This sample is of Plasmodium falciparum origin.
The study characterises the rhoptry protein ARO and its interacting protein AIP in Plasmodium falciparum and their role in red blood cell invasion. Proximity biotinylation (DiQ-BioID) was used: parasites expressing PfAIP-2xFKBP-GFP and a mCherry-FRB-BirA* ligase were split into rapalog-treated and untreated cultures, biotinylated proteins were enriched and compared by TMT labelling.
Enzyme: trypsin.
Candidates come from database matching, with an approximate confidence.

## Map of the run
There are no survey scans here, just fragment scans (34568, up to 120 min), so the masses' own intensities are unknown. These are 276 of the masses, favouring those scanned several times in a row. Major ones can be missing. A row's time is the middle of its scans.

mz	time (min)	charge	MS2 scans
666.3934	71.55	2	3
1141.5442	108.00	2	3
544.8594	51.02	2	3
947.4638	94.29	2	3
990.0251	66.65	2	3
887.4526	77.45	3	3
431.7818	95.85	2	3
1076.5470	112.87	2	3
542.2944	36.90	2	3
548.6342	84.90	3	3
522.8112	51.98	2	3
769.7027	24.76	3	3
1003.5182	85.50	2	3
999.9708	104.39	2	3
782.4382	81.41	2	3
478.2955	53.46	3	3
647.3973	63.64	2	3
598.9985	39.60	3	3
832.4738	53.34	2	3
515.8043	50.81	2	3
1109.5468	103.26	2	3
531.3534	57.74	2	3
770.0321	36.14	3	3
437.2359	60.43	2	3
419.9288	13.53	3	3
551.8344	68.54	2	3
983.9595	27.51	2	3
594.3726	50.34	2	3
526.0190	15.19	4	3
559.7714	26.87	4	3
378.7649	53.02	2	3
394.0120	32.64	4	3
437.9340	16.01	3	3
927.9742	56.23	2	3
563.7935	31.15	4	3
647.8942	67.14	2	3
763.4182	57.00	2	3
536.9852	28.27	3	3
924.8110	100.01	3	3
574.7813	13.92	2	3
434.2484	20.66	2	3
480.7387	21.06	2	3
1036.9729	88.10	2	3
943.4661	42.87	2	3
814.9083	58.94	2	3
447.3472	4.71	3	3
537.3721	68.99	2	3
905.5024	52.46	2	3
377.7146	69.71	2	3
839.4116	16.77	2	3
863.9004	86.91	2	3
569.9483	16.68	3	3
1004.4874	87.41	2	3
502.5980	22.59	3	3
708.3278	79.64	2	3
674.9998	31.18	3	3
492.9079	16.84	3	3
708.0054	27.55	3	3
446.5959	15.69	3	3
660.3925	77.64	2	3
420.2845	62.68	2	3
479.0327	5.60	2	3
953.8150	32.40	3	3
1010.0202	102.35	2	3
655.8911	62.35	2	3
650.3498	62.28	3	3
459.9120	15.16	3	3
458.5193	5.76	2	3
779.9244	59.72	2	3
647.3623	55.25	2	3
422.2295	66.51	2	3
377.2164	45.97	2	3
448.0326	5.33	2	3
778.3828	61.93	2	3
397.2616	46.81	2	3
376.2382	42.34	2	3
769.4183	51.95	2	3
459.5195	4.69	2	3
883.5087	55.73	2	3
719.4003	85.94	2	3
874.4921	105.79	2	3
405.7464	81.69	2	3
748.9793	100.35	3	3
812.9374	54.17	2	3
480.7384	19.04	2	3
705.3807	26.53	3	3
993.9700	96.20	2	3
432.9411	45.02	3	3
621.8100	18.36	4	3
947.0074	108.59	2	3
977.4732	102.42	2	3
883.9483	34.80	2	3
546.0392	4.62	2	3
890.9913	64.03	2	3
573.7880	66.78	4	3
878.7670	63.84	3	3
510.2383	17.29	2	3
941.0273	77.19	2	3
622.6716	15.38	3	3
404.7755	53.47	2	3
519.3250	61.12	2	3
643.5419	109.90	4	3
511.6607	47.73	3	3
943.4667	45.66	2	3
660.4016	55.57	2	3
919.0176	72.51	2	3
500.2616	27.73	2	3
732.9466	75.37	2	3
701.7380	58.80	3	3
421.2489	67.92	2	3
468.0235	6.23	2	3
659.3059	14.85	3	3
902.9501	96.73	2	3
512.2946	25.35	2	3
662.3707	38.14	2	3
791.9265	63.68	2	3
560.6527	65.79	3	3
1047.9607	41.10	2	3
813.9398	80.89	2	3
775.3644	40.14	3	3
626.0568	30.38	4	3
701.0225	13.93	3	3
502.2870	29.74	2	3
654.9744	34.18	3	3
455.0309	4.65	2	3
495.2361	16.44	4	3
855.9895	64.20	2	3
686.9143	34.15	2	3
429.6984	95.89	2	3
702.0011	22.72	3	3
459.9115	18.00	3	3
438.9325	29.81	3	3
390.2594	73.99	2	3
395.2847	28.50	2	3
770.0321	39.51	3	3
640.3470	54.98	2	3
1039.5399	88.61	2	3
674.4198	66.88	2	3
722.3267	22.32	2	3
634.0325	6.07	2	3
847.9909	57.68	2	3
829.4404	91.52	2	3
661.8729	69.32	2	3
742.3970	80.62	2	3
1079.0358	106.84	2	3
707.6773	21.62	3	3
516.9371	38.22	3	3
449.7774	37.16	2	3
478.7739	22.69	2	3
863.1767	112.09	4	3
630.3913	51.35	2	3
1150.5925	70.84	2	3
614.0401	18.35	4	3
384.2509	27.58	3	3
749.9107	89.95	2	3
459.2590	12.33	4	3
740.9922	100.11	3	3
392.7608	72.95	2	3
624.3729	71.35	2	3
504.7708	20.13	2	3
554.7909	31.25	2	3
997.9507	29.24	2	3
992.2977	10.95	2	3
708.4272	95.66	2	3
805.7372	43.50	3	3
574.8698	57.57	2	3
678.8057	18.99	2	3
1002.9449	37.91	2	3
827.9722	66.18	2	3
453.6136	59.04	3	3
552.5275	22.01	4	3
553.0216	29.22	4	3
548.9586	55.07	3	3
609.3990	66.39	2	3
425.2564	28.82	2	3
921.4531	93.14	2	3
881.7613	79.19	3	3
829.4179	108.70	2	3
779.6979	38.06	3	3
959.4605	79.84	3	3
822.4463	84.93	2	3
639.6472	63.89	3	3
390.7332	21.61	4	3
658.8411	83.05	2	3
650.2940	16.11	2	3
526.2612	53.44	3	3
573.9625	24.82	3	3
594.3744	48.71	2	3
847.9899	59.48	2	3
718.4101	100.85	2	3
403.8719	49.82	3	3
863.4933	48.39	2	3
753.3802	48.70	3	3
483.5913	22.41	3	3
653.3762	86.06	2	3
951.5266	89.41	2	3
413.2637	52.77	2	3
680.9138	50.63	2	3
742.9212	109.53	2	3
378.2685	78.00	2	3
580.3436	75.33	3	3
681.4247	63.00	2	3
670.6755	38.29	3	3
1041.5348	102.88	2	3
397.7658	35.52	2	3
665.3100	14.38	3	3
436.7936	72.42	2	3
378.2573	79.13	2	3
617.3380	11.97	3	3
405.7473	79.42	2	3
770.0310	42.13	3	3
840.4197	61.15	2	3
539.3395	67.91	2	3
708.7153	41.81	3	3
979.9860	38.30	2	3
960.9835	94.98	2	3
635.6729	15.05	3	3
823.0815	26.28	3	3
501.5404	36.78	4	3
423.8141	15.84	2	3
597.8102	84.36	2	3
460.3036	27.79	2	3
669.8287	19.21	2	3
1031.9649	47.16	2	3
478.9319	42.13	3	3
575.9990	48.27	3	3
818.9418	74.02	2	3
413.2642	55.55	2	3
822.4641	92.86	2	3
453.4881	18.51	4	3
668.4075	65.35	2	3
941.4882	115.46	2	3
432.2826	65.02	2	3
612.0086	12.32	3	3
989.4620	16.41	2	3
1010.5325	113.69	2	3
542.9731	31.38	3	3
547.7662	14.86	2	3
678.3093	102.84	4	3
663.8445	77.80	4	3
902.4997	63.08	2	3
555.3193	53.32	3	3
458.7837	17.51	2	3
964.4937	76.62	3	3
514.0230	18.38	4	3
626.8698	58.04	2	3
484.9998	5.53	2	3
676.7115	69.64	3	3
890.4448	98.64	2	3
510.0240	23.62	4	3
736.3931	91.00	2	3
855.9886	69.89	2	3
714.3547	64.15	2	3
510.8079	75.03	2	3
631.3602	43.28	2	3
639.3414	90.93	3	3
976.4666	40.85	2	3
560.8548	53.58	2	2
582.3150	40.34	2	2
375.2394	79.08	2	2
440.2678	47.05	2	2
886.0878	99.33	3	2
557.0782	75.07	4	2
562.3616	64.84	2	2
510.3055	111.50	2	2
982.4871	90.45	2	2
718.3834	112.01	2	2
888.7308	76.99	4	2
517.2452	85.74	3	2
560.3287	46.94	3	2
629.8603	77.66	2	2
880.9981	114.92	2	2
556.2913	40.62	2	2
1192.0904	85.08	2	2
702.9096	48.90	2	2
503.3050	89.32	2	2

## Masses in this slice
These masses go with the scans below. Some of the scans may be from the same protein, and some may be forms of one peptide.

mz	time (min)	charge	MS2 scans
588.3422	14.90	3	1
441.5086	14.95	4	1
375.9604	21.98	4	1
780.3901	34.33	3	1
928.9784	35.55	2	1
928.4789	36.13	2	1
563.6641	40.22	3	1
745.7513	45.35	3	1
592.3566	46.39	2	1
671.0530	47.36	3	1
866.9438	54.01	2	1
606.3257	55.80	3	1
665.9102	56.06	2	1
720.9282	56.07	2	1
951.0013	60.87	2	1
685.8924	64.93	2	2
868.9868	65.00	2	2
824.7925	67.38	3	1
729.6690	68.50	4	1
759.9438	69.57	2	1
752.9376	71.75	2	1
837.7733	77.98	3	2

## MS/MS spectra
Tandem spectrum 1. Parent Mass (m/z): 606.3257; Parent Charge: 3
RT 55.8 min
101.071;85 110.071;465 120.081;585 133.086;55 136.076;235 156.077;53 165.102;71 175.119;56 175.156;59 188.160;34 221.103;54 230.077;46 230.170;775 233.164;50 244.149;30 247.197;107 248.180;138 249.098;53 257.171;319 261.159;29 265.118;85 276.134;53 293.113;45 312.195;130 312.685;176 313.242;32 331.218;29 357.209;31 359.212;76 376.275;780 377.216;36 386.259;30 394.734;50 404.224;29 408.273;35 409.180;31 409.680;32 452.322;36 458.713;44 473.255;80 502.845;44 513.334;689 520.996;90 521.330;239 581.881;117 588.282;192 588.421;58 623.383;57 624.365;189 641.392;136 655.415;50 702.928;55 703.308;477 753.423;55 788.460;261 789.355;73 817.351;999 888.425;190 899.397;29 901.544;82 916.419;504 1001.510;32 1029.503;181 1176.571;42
First choice: [TMT6plex]-ENDDNVLFQHK[TMT6plex] - confident, 99%
Matched peaks: y1 at 376.275, y2 at 513.334, y2^2 at 257.171, y3 at 641.392, y4 at 788.460, y4^2 at 394.734, y5 at 901.544, b1 at 359.212, b2 at 473.255, b3 at 588.282, b4 at 703.308, b5 at 817.351, b6 at 916.419, b7 at 1029.503, b8 at 1176.571, y3-H2O at 623.383, y3-NH3 at 624.365, y3-NH3^2 at 312.685, b6-NH3 at 899.397, a1 at 331.218, a5 at 789.355, a6 at 888.425, a7 at 1001.510, internal-ND at 230.077, internal-LF-CO at 233.164, internal-LF at 261.159, internal-FQ at 276.134, Imm-Q at 101.071, Imm-H at 110.071, Imm-F at 120.081, cleaved tag at 230.170

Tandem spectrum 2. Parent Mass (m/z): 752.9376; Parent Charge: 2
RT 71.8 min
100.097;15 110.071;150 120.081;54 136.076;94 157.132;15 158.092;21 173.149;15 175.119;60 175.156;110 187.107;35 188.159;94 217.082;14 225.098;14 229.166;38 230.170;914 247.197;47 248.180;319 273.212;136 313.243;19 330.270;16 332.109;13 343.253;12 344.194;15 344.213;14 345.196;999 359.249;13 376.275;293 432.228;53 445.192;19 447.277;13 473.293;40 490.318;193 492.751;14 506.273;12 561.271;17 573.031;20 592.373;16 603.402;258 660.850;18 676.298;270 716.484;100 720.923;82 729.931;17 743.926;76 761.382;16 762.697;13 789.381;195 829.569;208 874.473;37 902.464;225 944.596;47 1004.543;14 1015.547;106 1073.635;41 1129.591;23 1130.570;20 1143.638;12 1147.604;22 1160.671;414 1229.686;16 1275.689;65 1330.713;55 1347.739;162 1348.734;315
First choice: [TMT6plex]-N[Deamidated]SEDLILNK[TMT6plex] - confident, 99%
Matched peaks: y1 at 376.275, y2 at 490.318, y3 at 603.402, y4 at 716.484, y5 at 829.569, y6 at 944.596, y7 at 1073.635, y8 at 1160.671, b1 at 345.196, b2 at 432.228, b3 at 561.271, b4 at 676.298, b5 at 789.381, b6 at 902.464, b7 at 1015.547, b8 at 1129.591, y1-NH3 at 359.249, y2-NH3 at 473.293, y8-NH3 at 1143.638, a5 at 761.382, a6 at 874.473, prec-H2O^2 at 743.926, internal-SE at 217.082, internal-SED at 332.109, internal-SEDL at 445.192, cleaved tag at 230.170

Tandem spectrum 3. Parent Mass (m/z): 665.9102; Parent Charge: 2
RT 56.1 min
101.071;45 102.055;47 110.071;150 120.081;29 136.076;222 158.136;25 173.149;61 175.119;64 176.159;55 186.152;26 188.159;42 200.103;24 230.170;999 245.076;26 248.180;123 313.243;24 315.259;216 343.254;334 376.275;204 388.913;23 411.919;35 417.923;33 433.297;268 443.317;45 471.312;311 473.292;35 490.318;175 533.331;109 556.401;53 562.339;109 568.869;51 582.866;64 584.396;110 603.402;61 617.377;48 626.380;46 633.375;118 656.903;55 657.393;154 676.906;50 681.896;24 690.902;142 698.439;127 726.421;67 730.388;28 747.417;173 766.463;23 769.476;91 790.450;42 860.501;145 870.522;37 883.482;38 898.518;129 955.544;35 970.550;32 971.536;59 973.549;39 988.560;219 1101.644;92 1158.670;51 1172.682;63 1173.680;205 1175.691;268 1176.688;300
First choice: [TMT6plex]-IQLNAEGK[TMT6plex] - confident, 99%
Matched peaks: y1 at 376.275, y2 at 433.297, y3 at 562.339, y4 at 633.375, y5 at 747.417, y6 at 860.501, y7 at 988.560, b1 at 343.254, b2 at 471.312, b3 at 584.396, b4 at 698.439, b5 at 769.476, b6 at 898.518, b7 at 955.544, y5-NH3 at 730.388, y7-H2O at 970.550, y7-NH3 at 971.536, a1 at 315.259, a2 at 443.317, a3 at 556.401, a6 at 870.522, prec-H2O^2 at 656.903, prec-NH3^2 at 657.393, Imm-Q at 101.071, Imm-E at 102.055, cleaved tag at 230.170

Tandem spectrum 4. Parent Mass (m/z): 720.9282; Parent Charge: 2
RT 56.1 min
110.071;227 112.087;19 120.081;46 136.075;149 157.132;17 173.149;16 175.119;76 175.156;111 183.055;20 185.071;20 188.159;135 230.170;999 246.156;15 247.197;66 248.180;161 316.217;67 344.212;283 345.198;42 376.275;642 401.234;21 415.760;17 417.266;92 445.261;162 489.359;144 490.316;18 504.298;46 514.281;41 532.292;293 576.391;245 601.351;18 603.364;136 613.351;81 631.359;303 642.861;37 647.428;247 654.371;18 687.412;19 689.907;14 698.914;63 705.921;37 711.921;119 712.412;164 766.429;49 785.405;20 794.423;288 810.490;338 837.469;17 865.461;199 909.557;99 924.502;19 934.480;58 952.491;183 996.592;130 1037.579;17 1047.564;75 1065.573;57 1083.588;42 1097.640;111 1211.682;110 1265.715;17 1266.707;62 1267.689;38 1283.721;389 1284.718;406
First choice: [TMT6plex]-NTSVYASIK[TMT6plex] - confident, 99%
Matched peaks: y1 at 376.275, y2 at 489.359, y3 at 576.391, y4 at 647.428, y5 at 810.490, y6 at 909.557, y7 at 996.592, y8 at 1097.640, b1 at 344.212, b2 at 445.261, b3 at 532.292, b4 at 631.359, b5 at 794.423, b6 at 865.461, b7 at 952.491, b8 at 1065.573, b3-H2O at 514.281, b4-H2O at 613.351, b7-H2O at 934.480, b8-H2O at 1047.564, a1 at 316.217, a2 at 417.266, a3 at 504.298, a4 at 603.364, a5 at 766.429, a6 at 837.469, a7 at 924.502, a8 at 1037.579, prec-H2O^2 at 711.921, prec-NH3^2 at 712.412, Imm-Y at 136.075, cleaved tag at 230.170

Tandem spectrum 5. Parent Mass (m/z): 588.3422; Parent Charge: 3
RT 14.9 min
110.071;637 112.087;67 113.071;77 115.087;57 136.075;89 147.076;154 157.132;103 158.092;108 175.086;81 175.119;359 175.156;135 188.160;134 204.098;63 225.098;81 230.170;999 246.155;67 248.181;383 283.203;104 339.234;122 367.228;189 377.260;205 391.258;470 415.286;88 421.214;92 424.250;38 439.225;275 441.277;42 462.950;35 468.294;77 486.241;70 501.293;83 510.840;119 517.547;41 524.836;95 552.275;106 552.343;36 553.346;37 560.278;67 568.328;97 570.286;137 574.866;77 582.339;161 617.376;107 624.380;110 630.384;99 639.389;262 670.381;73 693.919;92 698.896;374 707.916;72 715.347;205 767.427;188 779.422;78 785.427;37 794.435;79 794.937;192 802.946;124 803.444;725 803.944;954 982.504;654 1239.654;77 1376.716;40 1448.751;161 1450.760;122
First choice: [TMT6plex]-HGK[TMT6plex]PGIGATHSSR - confident, 99%
Matched peaks: y1 at 175.119, y4 at 486.241, y7 at 715.347, y10 at 982.504, y11^2 at 670.381, y12^2 at 698.896, b1 at 367.228, b2 at 424.250, b3^2 at 391.258, b5^2 at 468.294, b6^2 at 524.836, b7^2 at 553.346, b9^2 at 639.389, b10^2 at 707.916, y1-NH3 at 158.092, b9-H2O^2 at 630.384, a1 at 339.234, prec-H2O^3 at 582.339, Imm-H at 110.071, Imm-R-NH3 at 112.087, cleaved tag at 230.170

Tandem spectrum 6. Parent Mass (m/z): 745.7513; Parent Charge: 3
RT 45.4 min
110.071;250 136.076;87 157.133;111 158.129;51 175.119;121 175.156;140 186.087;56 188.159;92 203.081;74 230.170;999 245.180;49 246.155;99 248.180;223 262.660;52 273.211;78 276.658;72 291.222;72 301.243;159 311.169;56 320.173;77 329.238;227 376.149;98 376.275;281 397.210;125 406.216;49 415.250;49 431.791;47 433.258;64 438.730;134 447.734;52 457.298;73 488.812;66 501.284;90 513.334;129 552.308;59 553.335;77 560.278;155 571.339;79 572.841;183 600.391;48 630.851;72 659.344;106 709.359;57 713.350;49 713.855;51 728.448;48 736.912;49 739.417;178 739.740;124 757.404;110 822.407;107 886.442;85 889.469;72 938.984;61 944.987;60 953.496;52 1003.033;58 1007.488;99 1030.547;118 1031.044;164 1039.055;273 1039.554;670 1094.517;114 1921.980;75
First choice: [TMT6plex]-VQNADEIEENK[TMT6plex]EK[TMT6plex] selected as M+2 - confident, 99%
Matched peaks: y1 at 376.275, y3^2 at 431.791, y4^2 at 488.812, y5^2 at 553.335, b1 at 329.238, b2 at 457.298, b3 at 571.339, b5 at 757.404, b6 at 886.442, a1 at 301.243, cleaved tag at 230.170

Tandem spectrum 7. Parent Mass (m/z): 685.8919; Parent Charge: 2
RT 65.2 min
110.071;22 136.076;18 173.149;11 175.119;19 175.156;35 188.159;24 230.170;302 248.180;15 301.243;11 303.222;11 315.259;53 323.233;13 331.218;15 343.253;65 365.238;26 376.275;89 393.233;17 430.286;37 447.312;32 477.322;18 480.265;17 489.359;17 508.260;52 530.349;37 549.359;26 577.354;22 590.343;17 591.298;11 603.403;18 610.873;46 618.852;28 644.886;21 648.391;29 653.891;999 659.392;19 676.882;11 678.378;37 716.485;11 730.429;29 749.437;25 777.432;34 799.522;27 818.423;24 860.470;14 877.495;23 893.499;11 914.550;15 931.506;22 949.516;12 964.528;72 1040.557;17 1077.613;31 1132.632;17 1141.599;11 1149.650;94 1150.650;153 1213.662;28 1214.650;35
First choice: [TMT6plex]-ISFAEM[Oxidation]AK[TMT6plex] - fairly confident, 90%
Matched peaks: y1 at 376.275, y2 at 447.312, b1 at 343.253, b2 at 430.286, b3 at 577.354, b4 at 648.391, b5 at 777.432, y3-CH4SO at 530.349, y4-CH4SO at 659.392, y5-CH4SO at 730.429, y6-CH4SO at 877.495, y7-CH4SO at 964.528, b6-CH4SO at 860.470, b7-CH4SO at 931.506, a1 at 315.259, a3 at 549.359, a5 at 749.437, prec-CH4SO^2 at 653.891, prec-H2O^2 at 676.882, cleaved tag at 230.170

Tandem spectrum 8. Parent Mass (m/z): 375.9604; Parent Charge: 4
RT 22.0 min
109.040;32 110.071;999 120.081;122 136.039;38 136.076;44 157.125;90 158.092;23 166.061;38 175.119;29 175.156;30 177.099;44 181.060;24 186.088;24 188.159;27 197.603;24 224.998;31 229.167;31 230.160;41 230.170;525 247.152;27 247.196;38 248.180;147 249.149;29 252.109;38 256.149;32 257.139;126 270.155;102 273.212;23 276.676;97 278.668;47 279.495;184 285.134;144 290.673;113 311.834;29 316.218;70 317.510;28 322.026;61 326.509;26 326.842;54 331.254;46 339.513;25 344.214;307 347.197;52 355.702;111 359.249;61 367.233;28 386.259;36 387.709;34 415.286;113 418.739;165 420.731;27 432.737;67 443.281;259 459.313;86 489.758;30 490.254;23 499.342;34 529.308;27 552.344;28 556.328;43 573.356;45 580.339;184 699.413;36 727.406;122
First choice: [TMT6plex]-NVHFHNM[Oxidation]K[TMT6plex] - confident, 98%
Matched peaks: y4^2 at 387.709, b1 at 344.214, b2 at 443.281, b3 at 580.339, b3^2 at 290.673, b4 at 727.406, b5^2 at 432.737, b6^2 at 489.758, b6^3 at 326.842, y1-NH3 at 359.249, y2-CH4SO at 459.313, y3-CH4SO at 573.356, a1 at 316.218, a2 at 415.286, a3 at 552.344, a4 at 699.413, internal-HN at 252.109, internal-HF-CO at 257.139, internal-HF at 285.134, Imm-H at 110.071, Imm-F at 120.081, cleaved tag at 230.170

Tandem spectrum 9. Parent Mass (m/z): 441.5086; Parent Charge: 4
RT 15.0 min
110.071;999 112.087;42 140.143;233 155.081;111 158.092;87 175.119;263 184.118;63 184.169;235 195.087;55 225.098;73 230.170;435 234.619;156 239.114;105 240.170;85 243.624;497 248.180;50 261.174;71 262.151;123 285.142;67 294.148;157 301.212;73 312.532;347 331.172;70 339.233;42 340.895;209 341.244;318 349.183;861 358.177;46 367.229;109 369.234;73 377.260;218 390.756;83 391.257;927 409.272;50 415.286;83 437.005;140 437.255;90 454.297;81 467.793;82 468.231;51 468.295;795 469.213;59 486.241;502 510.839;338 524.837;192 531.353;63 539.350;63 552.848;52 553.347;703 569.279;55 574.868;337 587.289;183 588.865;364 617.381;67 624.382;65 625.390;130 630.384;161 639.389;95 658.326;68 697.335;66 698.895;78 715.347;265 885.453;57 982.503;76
The same neutral mass as scan 5, in a different charge state and at about the same time. Shared peaks include scan 5's b6^2, b7^2, b9^2, y1, y4, y7, y10 and y12^2.
First choice: [TMT6plex]-HGK[TMT6plex]PGIGATHSSR - confident, 99%
Matched peaks: y1 at 175.119, y2 at 262.151, y3 at 349.183, y4 at 486.241, y4^2 at 243.624, y5 at 587.289, y5^2 at 294.148, y6 at 658.326, y7 at 715.347, y7^2 at 358.177, y9 at 885.453, y10 at 982.503, y12^2 at 698.895, b1 at 367.229, b1^2 at 184.118, b3^2 at 391.257, b3^3 at 261.174, b5^2 at 468.295, b5^3 at 312.532, b6^2 at 524.837, b7^2 at 553.347, b7^3 at 369.234, b8^2 at 588.865, b9^2 at 639.389, y1-NH3 at 158.092, y3-H2O at 331.172, y4-H2O at 468.231, y4-NH3 at 469.213, y4-H2O^2 at 234.619, y5-H2O at 569.279, y5-H2O^2 at 285.142, y7-H2O at 697.335, b9-H2O^2 at 630.384, a1 at 339.233, prec-H2O^4 at 437.005, internal-PG at 155.081, internal-HS at 225.098, internal-TH at 239.114, internal-GK[TMT6plex] at 415.286, Imm-H at 110.071, Imm-R-NH3 at 112.087, cleaved tag at 230.170, prec-H2O^4 isotope at 437.255

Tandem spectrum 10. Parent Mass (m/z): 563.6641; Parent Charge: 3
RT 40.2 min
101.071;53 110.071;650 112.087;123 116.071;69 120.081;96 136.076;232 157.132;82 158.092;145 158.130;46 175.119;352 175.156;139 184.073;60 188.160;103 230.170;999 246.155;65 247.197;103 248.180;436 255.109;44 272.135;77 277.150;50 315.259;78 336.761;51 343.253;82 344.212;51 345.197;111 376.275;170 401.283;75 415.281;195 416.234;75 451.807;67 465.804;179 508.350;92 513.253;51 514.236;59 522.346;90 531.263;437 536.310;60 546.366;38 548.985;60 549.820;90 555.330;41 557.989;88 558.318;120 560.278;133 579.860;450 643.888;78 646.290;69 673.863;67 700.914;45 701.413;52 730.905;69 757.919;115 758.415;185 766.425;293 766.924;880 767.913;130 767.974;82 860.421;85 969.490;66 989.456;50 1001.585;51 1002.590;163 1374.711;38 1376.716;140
First choice: [TMT6plex]-LK[TMT6plex]ETIDQNNR - confident, 99%
Matched peaks: y1 at 175.119, y4 at 531.263, y5 at 646.290, y7 at 860.421, y8 at 989.456, y9^2 at 673.863, b1 at 343.253, b3^2 at 415.281, b4^2 at 465.804, b5^2 at 522.346, b6^2 at 579.860, b7^2 at 643.888, b8^2 at 700.914, y1-NH3 at 158.092, y2-NH3 at 272.135, y4-H2O at 513.253, y4-NH3 at 514.236, a1 at 315.259, prec-NH3^3 at 557.989, Imm-Q at 101.071, Imm-R-NH3 at 112.087, cleaved tag at 230.170, b8^2 isotope at 701.413

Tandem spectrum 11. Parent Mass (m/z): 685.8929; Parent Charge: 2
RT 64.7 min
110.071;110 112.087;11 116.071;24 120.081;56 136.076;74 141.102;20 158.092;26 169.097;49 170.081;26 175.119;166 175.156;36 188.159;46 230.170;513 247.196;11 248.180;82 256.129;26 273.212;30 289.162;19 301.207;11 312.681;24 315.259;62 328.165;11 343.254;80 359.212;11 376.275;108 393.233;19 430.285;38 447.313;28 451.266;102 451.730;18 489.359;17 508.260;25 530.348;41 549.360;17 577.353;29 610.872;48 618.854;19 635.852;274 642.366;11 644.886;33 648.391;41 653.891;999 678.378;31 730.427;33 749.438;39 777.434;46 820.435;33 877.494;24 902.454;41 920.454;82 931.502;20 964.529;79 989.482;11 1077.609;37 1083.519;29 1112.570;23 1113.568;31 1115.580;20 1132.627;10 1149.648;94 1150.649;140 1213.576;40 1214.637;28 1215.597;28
Same precursor as scan 7. Shared peaks include that scan's b1, b2, b3, b4, b5, y1 and y2.
First choice: [TMT6plex]-ISFAEM[Oxidation]AK[TMT6plex] - fairly confident, 90%
Matched peaks: y1 at 376.275, y2 at 447.313, b1 at 343.254, b2 at 430.285, b3 at 577.353, b4 at 648.391, b5 at 777.434, y3-CH4SO at 530.348, y5-CH4SO at 730.427, y6-CH4SO at 877.494, y7-CH4SO at 964.529, b7-CH4SO at 931.502, a1 at 315.259, a3 at 549.360, a5 at 749.438, prec-CH4SO^2 at 653.891, Imm-F at 120.081, cleaved tag at 230.170

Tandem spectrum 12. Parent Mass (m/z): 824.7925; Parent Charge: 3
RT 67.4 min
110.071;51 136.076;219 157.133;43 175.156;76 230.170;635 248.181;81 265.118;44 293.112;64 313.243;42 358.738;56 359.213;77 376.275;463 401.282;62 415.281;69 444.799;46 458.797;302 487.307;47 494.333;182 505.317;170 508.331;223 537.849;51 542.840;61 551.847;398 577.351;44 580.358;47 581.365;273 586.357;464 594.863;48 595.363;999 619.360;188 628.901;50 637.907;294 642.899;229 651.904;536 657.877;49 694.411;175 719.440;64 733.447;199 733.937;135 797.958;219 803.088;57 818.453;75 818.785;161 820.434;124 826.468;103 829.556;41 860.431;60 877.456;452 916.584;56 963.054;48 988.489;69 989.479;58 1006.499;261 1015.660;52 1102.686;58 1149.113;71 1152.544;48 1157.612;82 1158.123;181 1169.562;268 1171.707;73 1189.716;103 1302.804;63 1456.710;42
First choice: [TMT6plex]-EK[TMT6plex]LSVSSIYEGSNNEK[TMT6plex] selected as M+1 - confident, 99%
Matched peaks: y1 at 376.275, y2 at 505.317, y3 at 619.360, y5 at 820.434, y6 at 877.456, y7 at 1006.499, y8 at 1169.562, y11 at 1456.710, b1 at 359.213, b2^2 at 358.738, b3 at 829.556, b3^2 at 415.281, b4 at 916.584, b4^2 at 458.797, b5 at 1015.660, b5^2 at 508.331, b6 at 1102.686, b6^2 at 551.847, b7 at 1189.716, b7^2 at 595.363, b8 at 1302.804, b8^2 at 651.904, b10^2 at 797.958, b11^2 at 826.468, y2-H2O at 487.307, y6-NH3 at 860.431, y7-H2O at 988.489, y7-NH3 at 989.479, y8-NH3 at 1152.544, b6-H2O^2 at 542.840, b7-H2O at 1171.707, b7-H2O^2 at 586.357, b8-H2O^2 at 642.899, prec-H2O^3 at 818.453, prec-NH3^3 at 818.785, internal-YE-CO at 265.118, internal-YE at 293.112, Imm-Y at 136.076, cleaved tag at 230.170

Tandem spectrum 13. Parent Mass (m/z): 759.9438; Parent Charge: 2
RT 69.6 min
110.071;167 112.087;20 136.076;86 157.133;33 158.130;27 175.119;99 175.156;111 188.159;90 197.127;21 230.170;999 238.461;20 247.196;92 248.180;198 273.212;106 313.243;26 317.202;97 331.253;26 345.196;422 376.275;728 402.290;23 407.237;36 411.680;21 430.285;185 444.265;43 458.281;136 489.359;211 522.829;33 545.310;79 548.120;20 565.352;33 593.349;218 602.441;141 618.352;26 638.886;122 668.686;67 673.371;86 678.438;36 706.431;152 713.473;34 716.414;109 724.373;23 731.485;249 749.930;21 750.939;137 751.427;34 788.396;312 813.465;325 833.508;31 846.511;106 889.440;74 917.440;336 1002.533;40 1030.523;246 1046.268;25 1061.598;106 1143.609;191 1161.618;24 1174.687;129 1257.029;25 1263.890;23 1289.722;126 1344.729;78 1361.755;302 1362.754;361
First choice: [TMT6plex]-DLSQDELIK[TMT6plex] - confident, 99%
Matched peaks: y1 at 376.275, y2 at 489.359, y3 at 602.441, y4 at 731.485, y5 at 846.511, y7 at 1061.598, y8 at 1174.687, b1 at 345.196, b2 at 458.281, b3 at 545.310, b4 at 673.371, b5 at 788.396, b6 at 917.440, b7 at 1030.523, b8 at 1143.609, y4-H2O at 713.473, a1 at 317.202, a2 at 430.285, a6 at 889.440, a7 at 1002.533, prec-H2O^2 at 750.939, prec-NH3^2 at 751.427, cleaved tag at 230.170

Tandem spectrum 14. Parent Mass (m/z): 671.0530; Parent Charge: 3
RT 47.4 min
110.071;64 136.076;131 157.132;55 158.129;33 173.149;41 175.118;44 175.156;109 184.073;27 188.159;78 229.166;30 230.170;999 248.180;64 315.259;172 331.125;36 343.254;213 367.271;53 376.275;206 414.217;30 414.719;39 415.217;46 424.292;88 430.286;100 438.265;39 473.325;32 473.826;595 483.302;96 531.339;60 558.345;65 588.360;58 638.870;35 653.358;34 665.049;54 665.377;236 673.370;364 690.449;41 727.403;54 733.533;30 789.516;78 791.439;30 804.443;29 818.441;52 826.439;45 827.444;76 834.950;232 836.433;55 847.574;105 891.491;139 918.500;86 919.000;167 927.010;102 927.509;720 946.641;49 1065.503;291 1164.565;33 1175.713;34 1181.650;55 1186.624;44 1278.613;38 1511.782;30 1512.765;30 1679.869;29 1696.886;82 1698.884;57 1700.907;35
First choice: [TMT6plex]-LSQDYNDVNK[TMT6plex]K[TMT6plex] - confident, 99%
Matched peaks: y1 at 376.275, y2 at 733.533, y2^2 at 367.271, y3 at 847.574, y3^2 at 424.292, y4 at 946.641, y4^2 at 473.826, y5^2 at 531.339, y6 at 1175.713, y6^2 at 588.360, y8^2 at 727.403, y9^2 at 791.439, y10^2 at 834.950, b1 at 343.254, b2 at 430.286, b3 at 558.345, b4 at 673.370, b5 at 836.433, b7 at 1065.503, b8 at 1164.565, b9 at 1278.613, b10^2 at 818.441, y10-NH3^2 at 826.439, a1 at 315.259, prec-H2O^3 at 665.049, prec-NH3^3 at 665.377, internal-SQD at 331.125, Imm-Y at 136.076, cleaved tag at 230.170

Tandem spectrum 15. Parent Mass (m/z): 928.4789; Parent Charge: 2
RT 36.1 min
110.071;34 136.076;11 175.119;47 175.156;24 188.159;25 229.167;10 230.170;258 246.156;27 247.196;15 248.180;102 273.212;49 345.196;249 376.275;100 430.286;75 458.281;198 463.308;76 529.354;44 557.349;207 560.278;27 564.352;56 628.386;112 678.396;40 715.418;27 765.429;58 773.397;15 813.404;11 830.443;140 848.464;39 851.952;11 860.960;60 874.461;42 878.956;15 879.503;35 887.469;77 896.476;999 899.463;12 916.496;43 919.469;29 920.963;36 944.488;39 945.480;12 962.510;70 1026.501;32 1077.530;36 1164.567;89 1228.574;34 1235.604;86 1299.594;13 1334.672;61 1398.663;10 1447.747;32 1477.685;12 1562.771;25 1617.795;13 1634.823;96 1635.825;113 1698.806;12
First choice: [TMT6plex]-DIVASN[Deamidated]NM[Oxidation]SNTSK[TMT6plex] - confident, 99%
Matched peaks: y1 at 376.275, y2 at 463.308, y3 at 564.352, y4 at 678.396, y5 at 765.429, y7 at 1026.501, y9 at 1228.574, y10 at 1299.594, y11 at 1398.663, b1 at 345.196, b2 at 458.281, b3 at 557.349, b4 at 628.386, b5 at 715.418, b6 at 830.443, b7 at 944.488, y6-CH4SO at 848.464, y7-CH4SO at 962.510, y8-CH4SO at 1077.530, y9-CH4SO at 1164.567, y10-CH4SO at 1235.604, y11-CH4SO at 1334.672, y12-CH4SO at 1447.747, a2 at 430.286, a3 at 529.354, a7 at 916.496, prec-CH4SO^2 at 896.476, prec-H2O^2 at 919.469, cleaved tag at 230.170

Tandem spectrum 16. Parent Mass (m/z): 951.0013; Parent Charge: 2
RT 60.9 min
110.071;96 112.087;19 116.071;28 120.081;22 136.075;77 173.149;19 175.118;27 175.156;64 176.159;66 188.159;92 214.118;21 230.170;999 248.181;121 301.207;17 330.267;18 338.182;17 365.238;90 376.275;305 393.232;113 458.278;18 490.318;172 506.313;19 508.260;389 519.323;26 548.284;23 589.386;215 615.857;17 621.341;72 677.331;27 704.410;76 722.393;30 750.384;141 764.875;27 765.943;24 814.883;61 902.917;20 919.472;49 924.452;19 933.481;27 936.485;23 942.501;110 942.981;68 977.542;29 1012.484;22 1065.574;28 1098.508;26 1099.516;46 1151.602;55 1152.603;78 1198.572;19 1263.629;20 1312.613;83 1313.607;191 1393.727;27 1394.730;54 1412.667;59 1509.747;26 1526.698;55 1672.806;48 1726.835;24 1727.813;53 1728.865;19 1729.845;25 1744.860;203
First choice: [TMT6plex]-YDLESSSSVDVNK[TMT6plex] - confident, 99%
Matched peaks: y1 at 376.275, y2 at 490.318, y3 at 589.386, y4 at 704.410, y7 at 977.542, y9 at 1151.602, y11 at 1393.727, b1 at 393.232, b2 at 508.260, b3 at 621.341, b4 at 750.384, b6 at 924.452, b8 at 1098.508, b10 at 1312.613, y10-NH3 at 1263.629, a1 at 365.238, a4 at 722.393, Imm-Y at 136.075, cleaved tag at 230.170, y9 isotope at 1152.603

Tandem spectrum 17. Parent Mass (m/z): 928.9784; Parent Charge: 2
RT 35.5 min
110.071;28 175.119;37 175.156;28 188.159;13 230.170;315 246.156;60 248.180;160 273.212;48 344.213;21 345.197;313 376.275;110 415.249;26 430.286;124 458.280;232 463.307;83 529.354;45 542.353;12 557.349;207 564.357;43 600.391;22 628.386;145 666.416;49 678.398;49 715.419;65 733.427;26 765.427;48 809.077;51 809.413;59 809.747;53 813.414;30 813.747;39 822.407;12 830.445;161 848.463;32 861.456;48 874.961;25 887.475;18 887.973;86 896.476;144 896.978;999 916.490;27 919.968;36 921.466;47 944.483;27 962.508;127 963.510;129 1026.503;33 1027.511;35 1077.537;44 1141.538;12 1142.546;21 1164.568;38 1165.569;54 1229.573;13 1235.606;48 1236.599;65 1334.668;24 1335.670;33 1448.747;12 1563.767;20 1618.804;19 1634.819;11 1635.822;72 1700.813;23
First choice: [TMT6plex]-DIVASN[Deamidated]NM[Oxidation]SNTSK[TMT6plex] selected as M+1 - fairly confident, 90%
Matched peaks: y1 at 376.275, y2 at 463.307, y3 at 564.357, y4 at 678.398, y5 at 765.427, y7 at 1026.503, y8 at 1141.538, b1 at 345.197, b2 at 458.280, b3 at 557.349, b4 at 628.386, b5 at 715.419, b6 at 830.445, b7 at 944.483, y6-CH4SO at 848.463, y7-CH4SO at 962.508, y8-CH4SO at 1077.537, y9-CH4SO at 1164.568, y10-CH4SO at 1235.606, y11-CH4SO at 1334.668, b6-NH3 at 813.414, a2 at 430.286, a3 at 529.354, a4 at 600.391, a7 at 916.490, prec-CH4SO^2 at 896.476, prec-NH3^2 at 919.968, cleaved tag at 230.170, prec-CH4SO^2 isotope at 896.978, y7-CH4SO isotope at 963.510, y7 isotope at 1027.511, y8 isotope at 1142.546, y9-CH4SO isotope at 1165.569, y10-CH4SO isotope at 1236.599, y11-CH4SO isotope at 1335.670

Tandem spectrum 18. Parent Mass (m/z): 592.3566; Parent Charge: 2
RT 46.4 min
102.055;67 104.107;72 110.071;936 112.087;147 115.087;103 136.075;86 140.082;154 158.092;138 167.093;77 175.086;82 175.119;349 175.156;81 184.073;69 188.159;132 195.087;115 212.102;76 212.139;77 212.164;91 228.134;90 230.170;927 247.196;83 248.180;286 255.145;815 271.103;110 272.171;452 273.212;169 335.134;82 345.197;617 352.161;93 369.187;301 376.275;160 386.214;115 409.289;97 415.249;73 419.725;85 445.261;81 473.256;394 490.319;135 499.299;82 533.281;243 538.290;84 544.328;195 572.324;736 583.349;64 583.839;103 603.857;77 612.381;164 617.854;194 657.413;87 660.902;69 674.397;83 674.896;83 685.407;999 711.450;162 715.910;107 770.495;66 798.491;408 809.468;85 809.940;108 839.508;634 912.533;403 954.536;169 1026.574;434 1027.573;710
First choice: [TMT6plex]-DQVLINPR - confident, 99%
Matched peaks: y1 at 175.119, y2 at 272.171, y3 at 386.214, y4 at 499.299, y5 at 612.381, y6 at 711.450, y7 at 839.508, b1 at 345.197, b2 at 473.256, b3 at 572.324, b4 at 685.407, b5 at 798.491, b6 at 912.533, y1-NH3 at 158.092, y2-NH3 at 255.145, y3-NH3 at 369.187, a2 at 445.261, a3 at 544.328, a4 at 657.413, a5 at 770.495, prec-H2O^2 at 583.349, prec-NH3^2 at 583.839, internal-NP at 212.102, internal-QV at 228.134, Imm-R-NH3 at 112.087, cleaved tag at 230.170

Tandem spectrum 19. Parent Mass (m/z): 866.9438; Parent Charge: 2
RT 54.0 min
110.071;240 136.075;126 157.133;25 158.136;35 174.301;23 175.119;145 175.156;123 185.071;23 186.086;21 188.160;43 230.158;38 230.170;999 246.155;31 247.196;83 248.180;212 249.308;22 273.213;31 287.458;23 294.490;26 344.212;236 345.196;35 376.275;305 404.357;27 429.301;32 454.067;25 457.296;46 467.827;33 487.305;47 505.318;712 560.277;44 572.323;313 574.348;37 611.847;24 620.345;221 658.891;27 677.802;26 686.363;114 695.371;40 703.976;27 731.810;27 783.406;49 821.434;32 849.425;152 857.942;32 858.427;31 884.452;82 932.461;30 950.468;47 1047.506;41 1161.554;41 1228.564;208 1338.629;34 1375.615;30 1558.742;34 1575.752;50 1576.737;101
First choice: [TMT6plex]-NLDNYTYN[Deamidated]EK[TMT6plex] - confident, 99%
Matched peaks: y1 at 376.275, y2 at 505.318, y3 at 620.345, y4 at 783.406, y5 at 884.452, y6 at 1047.506, y7 at 1161.554, b1 at 344.212, b2 at 457.296, b3 at 572.323, b4 at 686.363, b5 at 849.425, b6 at 950.468, b8 at 1228.564, y2-H2O at 487.305, b6-H2O at 932.461, a2 at 429.301, a5 at 821.434, prec-H2O^2 at 857.942, prec-NH3^2 at 858.427, Imm-Y at 136.075, cleaved tag at 230.170

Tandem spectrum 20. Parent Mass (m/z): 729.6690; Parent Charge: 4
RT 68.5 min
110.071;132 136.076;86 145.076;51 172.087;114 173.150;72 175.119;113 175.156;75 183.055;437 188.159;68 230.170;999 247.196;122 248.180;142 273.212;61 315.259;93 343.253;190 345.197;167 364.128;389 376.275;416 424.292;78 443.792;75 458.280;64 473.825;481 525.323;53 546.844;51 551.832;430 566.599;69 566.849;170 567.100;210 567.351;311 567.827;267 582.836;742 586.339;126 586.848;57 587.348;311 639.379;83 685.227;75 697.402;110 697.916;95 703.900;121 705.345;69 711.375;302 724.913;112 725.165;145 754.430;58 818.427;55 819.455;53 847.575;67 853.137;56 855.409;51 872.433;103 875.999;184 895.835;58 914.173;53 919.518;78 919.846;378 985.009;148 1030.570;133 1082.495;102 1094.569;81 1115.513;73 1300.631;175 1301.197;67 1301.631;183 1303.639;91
First choice: [TMT6plex]-DIAK[TMT6plex]YDLESSSSVDVNK[TMT6plex]K[TMT6plex] selected as M+1 - confident, 99%
Matched peaks: y1 at 376.275, y3 at 847.575, y3^2 at 424.292, y4^2 at 473.825, y11^2 at 819.455, y12^2 at 875.999, b1 at 345.197, b2 at 458.280, b4^2 at 443.792, b5^2 at 525.323, b6^2 at 582.836, b7^2 at 639.379, b8^2 at 703.900, b14^2 at 985.009, prec-H2O^4 at 724.913, prec-NH3^4 at 725.165, Imm-Y at 136.076, cleaved tag at 230.170

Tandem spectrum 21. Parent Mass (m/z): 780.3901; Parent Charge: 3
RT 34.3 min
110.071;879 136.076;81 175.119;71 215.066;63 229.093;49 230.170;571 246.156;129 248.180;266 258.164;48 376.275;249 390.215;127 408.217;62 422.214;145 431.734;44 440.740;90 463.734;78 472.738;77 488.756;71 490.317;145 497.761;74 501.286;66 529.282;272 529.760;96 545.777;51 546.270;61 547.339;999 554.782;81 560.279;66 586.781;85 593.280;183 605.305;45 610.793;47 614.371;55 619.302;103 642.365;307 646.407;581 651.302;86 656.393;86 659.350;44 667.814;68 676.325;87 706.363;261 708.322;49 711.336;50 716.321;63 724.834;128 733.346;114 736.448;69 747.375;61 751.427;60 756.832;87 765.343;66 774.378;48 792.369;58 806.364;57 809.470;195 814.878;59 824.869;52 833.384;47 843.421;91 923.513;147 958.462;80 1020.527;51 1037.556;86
First choice: [TMT6plex]-M[Oxidation]SEIHTNNENNYVGNK[TMT6plex] selected as M+1 - confident, 99%
Matched peaks: y1 at 376.275, y2 at 490.317, y3 at 547.339, y4 at 646.407, y5 at 809.470, y6 at 923.513, y7 at 1037.556, b3 at 593.280, b4 at 706.363, b5 at 843.421, b5^2 at 422.214, b6^2 at 472.738, b7^2 at 529.760, b8^2 at 586.781, b9^2 at 651.302, b10^2 at 708.322, b11^2 at 765.343, y7-NH3 at 1020.527, b3-CH4SO at 529.282, b4-CH4SO at 642.365, b6-H2O^2 at 463.734, b11-NH3^2 at 756.832, prec-NH3^3 at 774.378, internal-NN at 229.093, Imm-H at 110.071, Imm-Y at 136.076, cleaved tag at 230.170

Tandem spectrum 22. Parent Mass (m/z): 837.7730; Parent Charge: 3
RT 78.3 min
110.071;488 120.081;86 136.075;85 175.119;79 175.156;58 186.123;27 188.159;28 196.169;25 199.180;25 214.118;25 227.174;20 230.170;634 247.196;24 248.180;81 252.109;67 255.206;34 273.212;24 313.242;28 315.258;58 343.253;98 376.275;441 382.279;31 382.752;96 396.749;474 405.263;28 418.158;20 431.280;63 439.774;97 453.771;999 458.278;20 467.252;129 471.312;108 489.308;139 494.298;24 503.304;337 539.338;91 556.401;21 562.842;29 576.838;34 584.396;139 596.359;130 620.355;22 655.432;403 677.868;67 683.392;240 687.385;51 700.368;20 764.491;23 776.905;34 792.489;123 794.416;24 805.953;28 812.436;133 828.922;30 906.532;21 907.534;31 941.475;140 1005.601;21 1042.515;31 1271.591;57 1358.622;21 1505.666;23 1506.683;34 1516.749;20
First choice: [TMT6plex]-IQIAHNVFSN[Deamidated]NTEESGYK[TMT6plex] selected as M+1 - fairly confident, 85%
Matched peaks: y1 at 376.275, y2 at 539.338, y3 at 596.359, y4 at 683.392, y5 at 812.436, y6 at 941.475, y7 at 1042.515, y9 at 1271.591, y10 at 1358.622, b1 at 343.253, b2 at 471.312, b3 at 584.396, b4 at 655.432, b5 at 792.489, b5^2 at 396.749, b6 at 906.532, b6^2 at 453.771, b7 at 1005.601, b7^2 at 503.304, b8^2 at 576.838, b9^2 at 620.355, b10^2 at 677.868, y5-H2O at 794.416, b7-H2O^2 at 494.298, b12-NH3^2 at 776.905, a1 at 315.258, a3 at 556.401, a5 at 764.491, internal-NV-CO at 186.123, internal-NV at 214.118, internal-HN at 252.109, internal-SN[Deamidated]NT at 418.158, Imm-H at 110.071, Imm-F at 120.081, Imm-Y at 136.075, cleaved tag at 230.170, b6 isotope at 907.534

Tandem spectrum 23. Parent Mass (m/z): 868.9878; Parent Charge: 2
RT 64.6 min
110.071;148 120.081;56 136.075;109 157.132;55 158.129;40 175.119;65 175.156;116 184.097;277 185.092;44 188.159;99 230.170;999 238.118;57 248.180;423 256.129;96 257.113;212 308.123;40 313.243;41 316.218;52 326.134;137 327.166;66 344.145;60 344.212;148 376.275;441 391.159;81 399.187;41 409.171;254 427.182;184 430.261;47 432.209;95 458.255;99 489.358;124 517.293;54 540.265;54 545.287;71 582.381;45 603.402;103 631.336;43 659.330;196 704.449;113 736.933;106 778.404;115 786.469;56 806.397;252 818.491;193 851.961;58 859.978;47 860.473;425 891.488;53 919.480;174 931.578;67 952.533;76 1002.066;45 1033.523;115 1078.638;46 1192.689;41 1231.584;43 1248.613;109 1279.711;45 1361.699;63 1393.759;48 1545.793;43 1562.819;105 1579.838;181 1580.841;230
First choice: [TMT6plex]-NNSNFINTNIK[TMT6plex] - confident, 99%
Matched peaks: y1 at 376.275, y2 at 489.358, y3 at 603.402, y4 at 704.449, y5 at 818.491, y6 at 931.578, y7 at 1078.638, y8 at 1192.689, y9 at 1279.711, y10 at 1393.759, b1 at 344.212, b2 at 458.255, b3 at 545.287, b4 at 659.330, b5 at 806.397, b6 at 919.480, b7 at 1033.523, b9 at 1248.613, b10 at 1361.699, b9-NH3 at 1231.584, a1 at 316.218, a2 at 430.261, a3 at 517.293, a4 at 631.336, a5 at 778.404, a6 at 891.488, prec-H2O^2 at 859.978, prec-NH3^2 at 860.473, Imm-F at 120.081, cleaved tag at 230.170

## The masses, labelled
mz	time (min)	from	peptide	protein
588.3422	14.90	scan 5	[TMT6plex]-HGK[TMT6plex]PGIGATHSSR	40S ribosomal protein S19 (C0H5C2)
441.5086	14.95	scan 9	[TMT6plex]-HGK[TMT6plex]PGIGATHSSR	40S ribosomal protein S19 (C0H5C2)
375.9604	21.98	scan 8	[TMT6plex]-NVHFHNM[Oxidation]K[TMT6plex]	Polyadenylate-binding protein-interacting protein 1, putative (Q8IIS9)
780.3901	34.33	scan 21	[TMT6plex]-M[Oxidation]SEIHTNNENNYVGNK[TMT6plex] selected as M+1	Polyadenylate-binding protein-interacting protein 1, putative (Q8IIS9)
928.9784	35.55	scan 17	[TMT6plex]-DIVASN[Deamidated]NM[Oxidation]SNTSK[TMT6plex] selected as M+1	Polyadenylate-binding protein-interacting protein 1, putative (Q8IIS9)
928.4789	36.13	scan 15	[TMT6plex]-DIVASN[Deamidated]NM[Oxidation]SNTSK[TMT6plex]	Polyadenylate-binding protein-interacting protein 1, putative (Q8IIS9)
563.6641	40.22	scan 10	[TMT6plex]-LK[TMT6plex]ETIDQNNR	Polyadenylate-binding protein-interacting protein 1, putative (Q8IIS9)
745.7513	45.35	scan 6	[TMT6plex]-VQNADEIEENK[TMT6plex]EK[TMT6plex] selected as M+2	Polyadenylate-binding protein-interacting protein 1, putative (Q8IIS9)
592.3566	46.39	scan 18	[TMT6plex]-DQVLINPR	CLASP domain-containing protein, putative (Q8IKY3)
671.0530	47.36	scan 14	[TMT6plex]-LSQDYNDVNK[TMT6plex]K[TMT6plex]	Plasmodium RESA N-terminal domain-containing protein (Q8I206)
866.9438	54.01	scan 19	[TMT6plex]-NLDNYTYN[Deamidated]EK[TMT6plex]	Polyadenylate-binding protein-interacting protein 1, putative (Q8IIS9)
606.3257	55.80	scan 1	[TMT6plex]-ENDDNVLFQHK[TMT6plex]	Polyadenylate-binding protein-interacting protein 1, putative (Q8IIS9)
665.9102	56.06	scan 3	[TMT6plex]-IQLNAEGK[TMT6plex]	Dicarboxylate/tricarboxylate carrier (Q8IB73)
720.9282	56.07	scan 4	[TMT6plex]-NTSVYASIK[TMT6plex]	Polyadenylate-binding protein-interacting protein 1, putative (Q8IIS9)
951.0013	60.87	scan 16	[TMT6plex]-YDLESSSSVDVNK[TMT6plex]	Dicarboxylate/tricarboxylate carrier (Q8IB73)
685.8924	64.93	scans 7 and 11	[TMT6plex]-ISFAEM[Oxidation]AK[TMT6plex]	Polyadenylate-binding protein-interacting protein 1, putative (Q8IIS9)
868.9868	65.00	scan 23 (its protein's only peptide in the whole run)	[TMT6plex]-NNSNFINTNIK[TMT6plex]	RSE1/DDB1/CPSF1 C-terminal domain-containing protein (Q8I3X5) (rests on one peptide)
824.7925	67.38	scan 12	[TMT6plex]-EK[TMT6plex]LSVSSIYEGSNNEK[TMT6plex] selected as M+1	Polyadenylate-binding protein-interacting protein 1, putative (Q8IIS9)
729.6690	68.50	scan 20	[TMT6plex]-DIAK[TMT6plex]YDLESSSSVDVNK[TMT6plex]K[TMT6plex] selected as M+1	Dicarboxylate/tricarboxylate carrier (Q8IB73)
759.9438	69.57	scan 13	[TMT6plex]-DLSQDELIK[TMT6plex]	40S ribosomal protein S19 (C0H5C2)
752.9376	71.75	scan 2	[TMT6plex]-N[Deamidated]SEDLILNK[TMT6plex]	Polyadenylate-binding protein-interacting protein 1, putative (Q8IIS9)
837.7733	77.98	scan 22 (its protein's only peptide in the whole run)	[TMT6plex]-IQIAHNVFSN[Deamidated]NTEESGYK[TMT6plex] selected as M+1	Uncharacterized protein (Q8IHZ7) (rests on one peptide)

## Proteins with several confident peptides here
- Scans 1, 2, 4, 6, 7, 8, 10, 11, 12, 15, 17, 19 and 21: 11 peptides of Polyadenylate-binding protein-interacting protein 1, putative (PF3D7_1107300, Q8IIS9). These scans cover residues 162-170, 1360-1375, 1424-1439, 1475-1485, 1756-1768, 1839-1847, 1855-1862, 2049-2058, 2328-2340, 2751-2758 and 2939-2948 of its 3334 residues.
- Scans 3, 16 and 20: 3 peptides of Dicarboxylate/tricarboxylate carrier (PF3D7_0823900, Q8IB73). These scans cover residues 4-21 and 59-66 of its 318 residues.
- Scans 5, 9 and 13: 2 peptides of 40S ribosomal protein S19 (PF3D7_1317800, C0H5C2). These scans cover residues 27-35 and 128-140 of its 145 residues.